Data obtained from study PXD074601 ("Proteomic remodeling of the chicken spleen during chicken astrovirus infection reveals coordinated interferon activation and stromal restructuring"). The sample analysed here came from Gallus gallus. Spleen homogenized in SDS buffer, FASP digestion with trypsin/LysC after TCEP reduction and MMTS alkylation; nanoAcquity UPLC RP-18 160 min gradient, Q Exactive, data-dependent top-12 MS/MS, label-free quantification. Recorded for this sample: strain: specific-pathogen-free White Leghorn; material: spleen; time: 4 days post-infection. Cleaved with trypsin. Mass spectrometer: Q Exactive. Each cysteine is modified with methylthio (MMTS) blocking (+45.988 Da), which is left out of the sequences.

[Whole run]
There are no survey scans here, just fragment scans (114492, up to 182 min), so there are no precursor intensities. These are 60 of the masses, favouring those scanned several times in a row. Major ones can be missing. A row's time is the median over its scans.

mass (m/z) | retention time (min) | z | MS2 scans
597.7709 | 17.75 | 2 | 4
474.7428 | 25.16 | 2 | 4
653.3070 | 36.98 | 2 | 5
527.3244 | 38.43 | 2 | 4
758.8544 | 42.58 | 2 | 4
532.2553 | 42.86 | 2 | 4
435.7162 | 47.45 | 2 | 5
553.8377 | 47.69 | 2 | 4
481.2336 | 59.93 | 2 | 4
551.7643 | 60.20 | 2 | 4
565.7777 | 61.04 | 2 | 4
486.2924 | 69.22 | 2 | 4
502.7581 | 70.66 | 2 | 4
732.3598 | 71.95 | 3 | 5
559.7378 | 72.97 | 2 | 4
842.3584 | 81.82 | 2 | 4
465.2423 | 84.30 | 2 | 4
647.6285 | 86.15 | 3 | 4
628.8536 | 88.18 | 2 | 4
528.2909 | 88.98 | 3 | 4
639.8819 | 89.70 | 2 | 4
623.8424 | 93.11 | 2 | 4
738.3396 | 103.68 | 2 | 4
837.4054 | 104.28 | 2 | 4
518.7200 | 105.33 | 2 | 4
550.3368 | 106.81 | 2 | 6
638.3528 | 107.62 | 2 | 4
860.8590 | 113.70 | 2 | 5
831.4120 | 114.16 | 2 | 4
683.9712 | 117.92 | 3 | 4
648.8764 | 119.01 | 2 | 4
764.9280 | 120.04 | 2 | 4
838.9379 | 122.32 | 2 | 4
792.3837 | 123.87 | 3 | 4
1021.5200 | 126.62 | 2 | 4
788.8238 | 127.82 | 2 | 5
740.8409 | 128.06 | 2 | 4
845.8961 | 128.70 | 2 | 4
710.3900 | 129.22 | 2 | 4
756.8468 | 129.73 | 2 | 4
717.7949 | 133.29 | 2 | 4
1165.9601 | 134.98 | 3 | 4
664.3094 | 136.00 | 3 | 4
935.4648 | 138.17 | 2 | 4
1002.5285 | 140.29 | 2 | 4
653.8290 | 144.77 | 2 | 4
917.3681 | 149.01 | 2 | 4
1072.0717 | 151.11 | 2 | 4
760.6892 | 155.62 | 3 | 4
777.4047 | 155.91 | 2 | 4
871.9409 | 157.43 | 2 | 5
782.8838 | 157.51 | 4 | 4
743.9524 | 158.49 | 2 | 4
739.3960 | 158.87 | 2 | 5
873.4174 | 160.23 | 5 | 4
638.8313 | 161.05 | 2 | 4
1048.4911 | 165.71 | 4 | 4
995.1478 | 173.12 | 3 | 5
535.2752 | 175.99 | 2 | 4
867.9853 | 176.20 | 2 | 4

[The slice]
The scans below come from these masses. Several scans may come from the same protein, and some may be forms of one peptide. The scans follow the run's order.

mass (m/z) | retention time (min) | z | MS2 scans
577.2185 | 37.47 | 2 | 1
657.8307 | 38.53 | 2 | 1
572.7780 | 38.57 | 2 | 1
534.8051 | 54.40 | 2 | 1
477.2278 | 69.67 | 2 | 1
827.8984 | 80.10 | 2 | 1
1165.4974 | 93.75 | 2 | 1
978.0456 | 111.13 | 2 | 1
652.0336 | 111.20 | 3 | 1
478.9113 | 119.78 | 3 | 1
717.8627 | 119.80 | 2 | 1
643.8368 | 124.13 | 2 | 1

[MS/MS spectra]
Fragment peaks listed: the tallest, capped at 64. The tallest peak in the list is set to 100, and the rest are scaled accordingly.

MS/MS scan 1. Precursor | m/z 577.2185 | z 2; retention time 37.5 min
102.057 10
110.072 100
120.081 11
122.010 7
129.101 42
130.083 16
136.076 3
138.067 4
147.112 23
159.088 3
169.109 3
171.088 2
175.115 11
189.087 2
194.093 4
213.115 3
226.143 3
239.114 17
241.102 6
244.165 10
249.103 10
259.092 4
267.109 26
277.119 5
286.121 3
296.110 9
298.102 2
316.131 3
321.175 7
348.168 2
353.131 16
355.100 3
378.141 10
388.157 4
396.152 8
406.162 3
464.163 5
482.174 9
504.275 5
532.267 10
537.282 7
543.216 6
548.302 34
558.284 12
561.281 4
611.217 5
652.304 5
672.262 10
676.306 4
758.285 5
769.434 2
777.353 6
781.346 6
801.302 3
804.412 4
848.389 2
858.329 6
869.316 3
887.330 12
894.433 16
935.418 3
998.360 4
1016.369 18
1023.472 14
Assignments: 147.112 y1 +K, 296.110 y2 +C, 353.131 y3 +G, 482.174 y4 +E, 611.217 y5 +E, 758.285 y6 +F, 887.330 y7 +E, 1016.369 y8 +E, 267.109 b2 +HE, 396.152 b3 +E, 543.216 b4 +F, 672.262 b5 +E, 801.302 b6 +E, 858.329 b7 +G, 129.101 y1-H2O, 464.163 y4-H2O, 869.316 y7-H2O, 998.360 y8-H2O, 378.141 b3-H2O, 239.114 a2, 259.092 int. EE, 277.119 int. EF, 406.162 int. EEF, 110.072 H immonium, 120.081 F immonium
Possible peptides:
1. HEEFEEGCK - 0.99
From: Glyoxalase domain-containing protein 4 (GLOD4, A0A8V1AKQ0)

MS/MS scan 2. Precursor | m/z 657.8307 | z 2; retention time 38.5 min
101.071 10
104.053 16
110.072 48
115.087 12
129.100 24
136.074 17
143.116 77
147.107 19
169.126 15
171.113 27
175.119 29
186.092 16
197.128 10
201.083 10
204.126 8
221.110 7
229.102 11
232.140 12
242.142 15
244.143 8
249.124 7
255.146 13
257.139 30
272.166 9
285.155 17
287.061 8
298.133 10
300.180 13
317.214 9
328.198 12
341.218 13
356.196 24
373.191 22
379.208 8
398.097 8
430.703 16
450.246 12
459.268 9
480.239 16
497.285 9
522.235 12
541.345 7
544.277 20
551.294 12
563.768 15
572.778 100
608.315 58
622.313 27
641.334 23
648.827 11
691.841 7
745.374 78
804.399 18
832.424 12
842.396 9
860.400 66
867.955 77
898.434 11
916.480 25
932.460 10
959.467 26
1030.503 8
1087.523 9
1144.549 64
Assignments: 175.119 y1 +R, 232.140 y2 +G, 379.208 y3 +F, 450.246 y4 +A, 551.294 y5 +T, 608.315 y6 +G, 745.374 y7 +H, 373.191 y7²⁺, 860.400 y8 +D, 430.703 y8²⁺, 959.467 y9 +V, 480.239 y9²⁺, 1030.503 y10 +A, 1087.523 y11 +G, 1144.549 y12 +G, 572.778 y12²⁺, 622.313 y13²⁺ +V, 171.113 b2 +AV, 285.155 b4 +GG, 356.196 b5 +A, 842.396 y8-H2O, 563.768 y12-H2O²⁺, 143.116 a2, 328.198 a5, 648.827 p-H2O²⁺, 110.072 H immonium
Possible peptides:
1. AVGGAVDHGTAFGR - 0.99
From: Glyoxalase domain-containing protein 4 (GLOD4, A0A8V1AKQ0)

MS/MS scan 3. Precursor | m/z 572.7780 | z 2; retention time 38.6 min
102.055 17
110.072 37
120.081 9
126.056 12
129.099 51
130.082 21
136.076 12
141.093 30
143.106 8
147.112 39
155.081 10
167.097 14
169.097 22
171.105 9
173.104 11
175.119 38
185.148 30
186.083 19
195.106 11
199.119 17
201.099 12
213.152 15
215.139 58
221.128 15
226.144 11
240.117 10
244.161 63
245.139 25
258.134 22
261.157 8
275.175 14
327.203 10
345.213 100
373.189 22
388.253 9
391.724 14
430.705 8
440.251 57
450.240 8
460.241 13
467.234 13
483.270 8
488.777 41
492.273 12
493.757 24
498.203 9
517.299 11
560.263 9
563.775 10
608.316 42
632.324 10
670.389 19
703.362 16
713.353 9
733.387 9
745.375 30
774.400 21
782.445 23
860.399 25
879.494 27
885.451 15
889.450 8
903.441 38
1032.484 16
Compared with scan 2, the neutral mass is about 170.11 Da lighter. The peaks in common include that scan's y1, y4, y6, y7, y7²⁺, y8 and y8²⁺.
Assignments: 175.119 y1 +R, 450.240 y4 +AFG, 608.316 y6 +GT, 745.375 y7 +H, 373.189 y7²⁺, 860.399 y8 +D, 430.705 y8²⁺, 563.775 p-H2O²⁺, 110.072 H immonium, 120.081 F immonium
Possible peptides:
1. GGAVDHGTAFGR - 0.80
2. anything else - 0.20
From: Glyoxalase domain-containing protein 4 (GLOD4, A0A8V1AKQ0), if the peptide is right

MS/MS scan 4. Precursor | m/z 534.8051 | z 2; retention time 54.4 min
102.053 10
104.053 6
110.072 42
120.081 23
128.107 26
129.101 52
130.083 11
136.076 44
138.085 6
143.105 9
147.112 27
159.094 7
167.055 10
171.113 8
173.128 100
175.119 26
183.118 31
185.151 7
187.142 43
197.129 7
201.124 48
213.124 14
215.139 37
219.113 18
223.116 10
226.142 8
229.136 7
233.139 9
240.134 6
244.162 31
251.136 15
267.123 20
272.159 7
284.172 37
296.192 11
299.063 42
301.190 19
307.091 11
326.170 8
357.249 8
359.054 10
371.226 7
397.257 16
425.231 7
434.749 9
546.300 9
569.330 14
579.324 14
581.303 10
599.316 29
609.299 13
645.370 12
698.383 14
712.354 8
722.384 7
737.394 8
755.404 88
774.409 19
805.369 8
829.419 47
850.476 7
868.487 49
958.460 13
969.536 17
Assignments: 147.112 y1 +K, 284.172 y2 +H, 397.257 y3 +L, 599.316 y5 +SD, 698.383 y6 +V, 755.404 y7 +G, 868.487 y8 +L, 434.749 y8²⁺, 969.536 y9 +T, 201.124 b2 +VT, 371.226 b4 +LG, 129.101 y1-H2O, 581.303 y5-H2O, 737.394 y7-H2O, 850.476 y8-H2O, 296.192 b3-H2O, 173.128 a2, 171.113 int. LG, 187.142 int. TL-CO, 197.129 int. TL-H2O, 215.139 int. TL, 272.159 int. TLG, 110.072 H immonium
Possible peptides:
1. VTLGVSDLHK - 0.99
From: Glyoxalase domain-containing protein 4 (GLOD4, A0A8V1AKQ0)

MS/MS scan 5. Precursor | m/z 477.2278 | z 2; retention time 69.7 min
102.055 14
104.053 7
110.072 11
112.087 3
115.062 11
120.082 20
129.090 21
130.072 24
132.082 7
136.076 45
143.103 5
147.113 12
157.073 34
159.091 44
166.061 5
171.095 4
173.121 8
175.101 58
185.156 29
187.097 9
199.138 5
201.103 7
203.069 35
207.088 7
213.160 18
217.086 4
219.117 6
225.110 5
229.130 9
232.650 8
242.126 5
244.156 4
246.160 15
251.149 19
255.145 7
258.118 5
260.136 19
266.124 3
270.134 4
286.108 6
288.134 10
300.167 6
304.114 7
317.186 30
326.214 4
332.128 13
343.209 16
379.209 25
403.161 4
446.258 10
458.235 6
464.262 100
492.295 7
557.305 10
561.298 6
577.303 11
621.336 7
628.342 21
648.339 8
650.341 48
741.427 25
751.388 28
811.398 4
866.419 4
Assignments: 464.262 y4, 650.341 y5 +W, 751.388 y6 +T, 866.419 y7 +D, 203.069 b2 +SD, 304.114 b3 +T, 229.130 y2-NH3, 300.167 y3-NH3, 403.161 int. DTW, 112.087 R-NH3 immonium, 120.082 F immonium, 159.091 W immonium
Possible peptides:
1. SDTWFAAR - 0.99
From: Glyoxalase domain-containing protein 4 (GLOD4, A0A8V1AKQ0)

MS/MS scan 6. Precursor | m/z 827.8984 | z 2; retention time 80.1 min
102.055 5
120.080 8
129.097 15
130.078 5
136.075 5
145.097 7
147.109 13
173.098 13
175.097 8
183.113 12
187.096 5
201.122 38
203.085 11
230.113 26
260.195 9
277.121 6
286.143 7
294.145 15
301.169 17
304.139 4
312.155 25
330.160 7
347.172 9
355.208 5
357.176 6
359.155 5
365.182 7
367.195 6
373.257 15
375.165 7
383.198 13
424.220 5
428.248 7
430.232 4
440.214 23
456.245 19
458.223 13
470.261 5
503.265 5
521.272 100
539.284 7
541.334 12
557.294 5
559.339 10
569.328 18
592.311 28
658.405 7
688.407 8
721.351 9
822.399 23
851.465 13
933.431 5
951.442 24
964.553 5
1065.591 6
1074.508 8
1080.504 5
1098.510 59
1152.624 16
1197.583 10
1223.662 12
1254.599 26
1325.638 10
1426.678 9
Assignments: 367.195 y3 +GYK, 424.220 y4 +G, 521.272 y5 +P, 592.311 y6 +A, 721.351 y7 +E, 822.399 y8 +T, 951.442 y9 +E, 1098.510 y10 +F, 1197.583 y11 +V, 1254.599 y12 +G, 1325.638 y13 +A, 1426.678 y14 +T, 458.223 b5, 557.294 b6 +V, 933.431 y9-H2O, 1080.504 y10-H2O, 312.155 b3-H2O, 383.198 b4-H2O, 440.214 b5-H2O, 539.284 b6-H2O, 102.055 a1, 201.122 a2, 430.232 a5, 230.113 int. TAG, 375.165 int. PGGY, 120.080 F immonium, 136.075 Y immonium
Possible peptides:
1. EVTAGVFETEAPGGYK - 0.99
From: Glyoxalase domain-containing protein 4 (GLOD4, A0A8V1AKQ0)

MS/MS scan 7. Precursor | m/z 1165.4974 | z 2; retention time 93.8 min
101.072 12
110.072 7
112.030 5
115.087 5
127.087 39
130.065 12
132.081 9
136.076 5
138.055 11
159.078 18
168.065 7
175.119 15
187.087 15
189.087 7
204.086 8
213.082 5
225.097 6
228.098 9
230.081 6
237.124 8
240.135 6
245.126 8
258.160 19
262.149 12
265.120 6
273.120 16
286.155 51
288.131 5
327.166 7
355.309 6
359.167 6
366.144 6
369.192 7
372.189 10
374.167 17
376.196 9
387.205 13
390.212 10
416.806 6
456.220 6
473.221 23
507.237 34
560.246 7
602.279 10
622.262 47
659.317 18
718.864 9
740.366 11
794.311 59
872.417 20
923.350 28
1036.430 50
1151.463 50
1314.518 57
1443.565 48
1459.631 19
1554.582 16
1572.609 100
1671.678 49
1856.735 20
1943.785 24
Assignments: 175.119 y1 +R, 262.149 y2 +S, 376.196 y3 +N, 507.237 y4 +M, 622.262 y5 +D, 794.311 y7 +GD, 923.350 y8 +E, 1036.430 y9 +L, 1151.463 y10 +D, 1314.518 y11 +Y, 1443.565 y12 +E, 1572.609 y13 +E, 1671.678 y14 +V, 1856.735 y16 +GQ, 1943.785 y17 +S, 286.155 b2 +VW, 387.205 b3 +T, 659.317 b6 +SGQ, 245.126 y2-NH3, 359.167 y3-NH3, 1554.582 y13-H2O, 369.192 b3-H2O, 456.220 b4-H2O, 740.366 b7-H2O, 258.160 a2, 189.087 int. TS, 273.120 int. SGQ, 288.131 int. WT, 372.189 int. SGQV, 374.167 int. TSGQ, 101.072 Q immonium, 136.076 Y immonium
Possible peptides:
1. VWTSGQVEEYDLEGDDMNSR - 0.99
From: Aquaporin 1 (AQP1, A0A8V1ABD7)

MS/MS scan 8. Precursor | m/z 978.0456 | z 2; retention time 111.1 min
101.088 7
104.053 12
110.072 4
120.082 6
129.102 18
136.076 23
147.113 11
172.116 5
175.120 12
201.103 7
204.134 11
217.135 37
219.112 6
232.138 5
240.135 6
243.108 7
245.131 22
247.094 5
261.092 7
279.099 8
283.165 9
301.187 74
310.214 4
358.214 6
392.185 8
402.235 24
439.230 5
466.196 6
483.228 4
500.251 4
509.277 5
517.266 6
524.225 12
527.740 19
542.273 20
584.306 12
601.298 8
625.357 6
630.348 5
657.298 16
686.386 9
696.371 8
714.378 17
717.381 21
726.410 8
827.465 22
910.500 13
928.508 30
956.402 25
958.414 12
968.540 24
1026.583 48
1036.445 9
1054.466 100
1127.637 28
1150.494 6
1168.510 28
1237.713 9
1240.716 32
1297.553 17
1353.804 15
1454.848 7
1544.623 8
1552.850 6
Assignments: 147.113 y1 +K, 204.134 y2 +G, 301.187 y3 +P, 402.235 y4 +T, 517.266 y5 +D, 630.348 y6 +L, 717.381 y7 +S, 1026.583 y10 +PLV, 1127.637 y11 +T, 1240.716 y12 +L, 1353.804 y13 +I, 1454.848 y14 +T, 500.251 b4, 601.298 b5 +T, 714.378 b6 +I, 827.465 b7 +L, 928.508 b8 +T, 1237.713 b11 +PLV, 1552.850 b14 +SLD, 129.102 y1-H2O, 240.135 b2-H2O, 483.228 b4-NH3, 696.371 b6-H2O, 910.500 b8-H2O, 686.386 a6, 968.540 p-H2O²⁺, 243.108 int. NQ, 310.214 int. PLV, 625.357 int. PLVSLD
Possible peptides:
1. KENQTILTPLVSLDTPGK via the M+1 peak - 0.99
From: Glyoxalase domain-containing protein 4 (GLOD4, A0A8V1AKQ0)

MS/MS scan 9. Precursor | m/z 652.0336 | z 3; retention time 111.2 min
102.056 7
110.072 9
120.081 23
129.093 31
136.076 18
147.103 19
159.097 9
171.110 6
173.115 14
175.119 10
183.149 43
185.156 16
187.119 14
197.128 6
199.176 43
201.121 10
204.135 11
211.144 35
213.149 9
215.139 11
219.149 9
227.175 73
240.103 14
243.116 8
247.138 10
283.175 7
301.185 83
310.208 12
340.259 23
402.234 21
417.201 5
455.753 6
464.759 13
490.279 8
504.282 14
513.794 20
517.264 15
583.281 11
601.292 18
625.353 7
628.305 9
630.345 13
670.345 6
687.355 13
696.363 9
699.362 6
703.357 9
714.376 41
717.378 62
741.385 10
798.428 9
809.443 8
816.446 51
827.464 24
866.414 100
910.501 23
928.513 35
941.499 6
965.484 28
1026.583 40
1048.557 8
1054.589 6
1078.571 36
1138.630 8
Assignments: 204.135 y2 +GK, 301.185 y3 +P, 402.234 y4 +T, 517.264 y5 +D, 630.345 y6 +L, 717.378 y7 +S, 816.446 y8 +V, 1026.583 y10 +PL, 513.794 y10²⁺, 601.292 b5, 714.376 b6 +I, 827.464 b7 +L, 928.513 b8 +T, 464.759 b8²⁺, 1138.630 b10 +PL, 283.175 y3-H2O, 699.362 y7-H2O, 798.428 y8-H2O, 583.281 b5-H2O, 696.363 b6-H2O, 809.443 b7-H2O, 910.501 b8-H2O, 455.753 b8-H2O²⁺, 504.282 b9-H2O²⁺, 183.149 int. PL-CO, 197.128 int. TI-H2O, 211.144 int. PL, 215.139 int. TI, 227.175 int. IL, 625.353 int. PLVSLD, 102.056 E immonium
Possible peptides:
1. KENQTILTPLVSLDTPGK - 0.99
From: Glyoxalase domain-containing protein 4 (GLOD4, A0A8V1AKQ0)
Likely co-fragmented peptide: FVLTVLGPDSPR, 2+, precursor 650.87. Ions: 175.119 y1, 628.305 y6, 741.385 y7, 941.499 y9, 1054.589 y10

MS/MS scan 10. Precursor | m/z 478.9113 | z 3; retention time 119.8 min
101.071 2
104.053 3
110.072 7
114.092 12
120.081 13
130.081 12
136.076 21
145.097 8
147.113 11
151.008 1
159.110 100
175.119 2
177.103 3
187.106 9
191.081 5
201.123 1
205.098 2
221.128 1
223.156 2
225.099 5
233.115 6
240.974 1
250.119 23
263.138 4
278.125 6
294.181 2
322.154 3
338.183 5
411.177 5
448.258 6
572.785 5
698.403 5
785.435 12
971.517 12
Assignments: 147.113 y1 +K, 448.258 y4 +LGM, 698.403 y6 +HL, 785.435 y7 +S, 971.517 y8 +W, 187.106 b2 +SV, 159.110 a2, 225.099 int. SH, 338.183 int. SHL, 411.177 int. WSH, 104.053 M immonium, 110.072 H immonium, 136.076 Y immonium
Possible peptides:
1. SVNYWSHLLGMK - 0.99
From: Glyoxalase domain-containing protein 4 (GLOD4, A0A8V1AKQ0)

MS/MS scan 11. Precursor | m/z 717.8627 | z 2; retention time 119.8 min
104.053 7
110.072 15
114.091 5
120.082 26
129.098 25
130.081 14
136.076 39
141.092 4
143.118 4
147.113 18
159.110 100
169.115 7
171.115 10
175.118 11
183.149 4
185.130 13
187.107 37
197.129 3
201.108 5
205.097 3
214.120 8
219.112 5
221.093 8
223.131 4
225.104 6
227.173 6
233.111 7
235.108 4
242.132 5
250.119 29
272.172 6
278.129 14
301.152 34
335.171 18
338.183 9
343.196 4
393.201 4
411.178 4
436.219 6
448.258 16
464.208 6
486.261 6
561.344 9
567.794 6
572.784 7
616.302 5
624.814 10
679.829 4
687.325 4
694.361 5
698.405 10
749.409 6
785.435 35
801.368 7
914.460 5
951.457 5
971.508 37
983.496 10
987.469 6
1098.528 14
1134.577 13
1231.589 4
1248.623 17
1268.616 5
The same neutral mass as scan 10, at another charge and at about the same time. The peaks in common include that scan's b2, y1, y4, y6, y7 and y8.
Assignments: 147.113 y1 +K, 335.171 y3 +GM, 448.258 y4 +L, 561.344 y5 +L, 698.405 y6 +H, 785.435 y7 +S, 971.508 y8 +W, 486.261 y8²⁺, 1134.577 y9 +Y, 567.794 y9²⁺, 1248.623 y10 +N, 624.814 y10²⁺, 187.107 b2 +SV, 301.152 b3 +N, 464.208 b4 +Y, 987.469 b8, 1231.589 y10-NH3, 616.302 y10-NH3²⁺, 159.110 a2, 436.219 a4, 143.118 int. LG-CO, 171.115 int. LG, 214.120 int. VN, 338.183 int. SHL, 411.178 int. WSH, 104.053 M immonium, 110.072 H immonium, 136.076 Y immonium
Possible peptides:
1. SVNYWSHLLGMK - 0.99
From: Glyoxalase domain-containing protein 4 (GLOD4, A0A8V1AKQ0)

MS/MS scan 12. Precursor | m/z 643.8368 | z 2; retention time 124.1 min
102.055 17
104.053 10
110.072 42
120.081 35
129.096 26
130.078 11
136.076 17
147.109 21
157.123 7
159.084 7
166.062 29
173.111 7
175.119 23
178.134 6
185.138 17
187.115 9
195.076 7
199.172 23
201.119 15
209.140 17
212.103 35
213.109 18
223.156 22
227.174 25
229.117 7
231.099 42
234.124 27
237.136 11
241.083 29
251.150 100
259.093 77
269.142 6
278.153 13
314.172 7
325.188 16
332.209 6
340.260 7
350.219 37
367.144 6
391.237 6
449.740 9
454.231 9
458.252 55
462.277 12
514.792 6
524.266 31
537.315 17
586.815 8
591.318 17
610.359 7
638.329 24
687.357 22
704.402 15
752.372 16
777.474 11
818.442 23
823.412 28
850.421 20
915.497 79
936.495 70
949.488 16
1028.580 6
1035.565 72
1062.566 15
Assignments: 278.153 y2 +MK, 391.237 y3 +L, 462.277 y4 +A, 591.318 y5 +E, 704.402 y6 +I, 818.442 y7 +N, 915.497 y8 +P, 458.252 y8²⁺, 1028.580 y9 +L, 514.792 y9²⁺, 259.093 b2 +EE, 449.740 y8-NH3²⁺, 241.083 b2-H2O, 102.055 a1, 231.099 a2, 314.172 int. IEA, 325.188 int. LPN, 454.231 int. ELPN, 104.053 M immonium
Possible peptides:
1. EELPNIEALMK - 0.99
From: Glyoxalase domain-containing protein 4 (GLOD4, A0A8V1AKQ0)
Likely co-fragmented peptide: LHVLALDMFAR, 2+, precursor 643.36. Ions: 175.119 y1, 251.150 b2, 350.219 b3, 524.266 y4, 752.372 y6, 823.412 y7, 936.495 y8, 1035.565 y9

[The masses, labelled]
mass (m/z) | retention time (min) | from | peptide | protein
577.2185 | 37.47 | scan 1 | HEEFEEGCK | GLOD4
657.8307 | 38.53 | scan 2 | AVGGAVDHGTAFGR | GLOD4
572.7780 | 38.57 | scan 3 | GGAVDHGTAFGR (uncertain) | GLOD4, if the peptide is right
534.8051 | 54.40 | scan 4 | VTLGVSDLHK | GLOD4
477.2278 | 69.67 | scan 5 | SDTWFAAR | GLOD4
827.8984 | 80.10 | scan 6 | EVTAGVFETEAPGGYK | GLOD4
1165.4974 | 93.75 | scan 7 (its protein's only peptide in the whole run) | VWTSGQVEEYDLEGDDMNSR | AQP1 (rests on one peptide)
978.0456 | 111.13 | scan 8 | KENQTILTPLVSLDTPGK via the M+1 peak | GLOD4
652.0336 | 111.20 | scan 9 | KENQTILTPLVSLDTPGK | GLOD4
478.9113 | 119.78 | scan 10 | SVNYWSHLLGMK | GLOD4
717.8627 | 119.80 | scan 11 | SVNYWSHLLGMK | GLOD4
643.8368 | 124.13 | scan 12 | EELPNIEALMK | GLOD4

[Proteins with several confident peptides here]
- Scans 1, 2, 4, 5, 6, 8, 9, 10, 11 and 12: 8 peptides of Glyoxalase domain-containing protein 4 (GLOD4, A0A8V1AKQ0). These scans cover residues 34-42, 121-136, 153-174, 200-213, 221-249 and 296-303 of its 310 residues. Scan 3 may belong here too.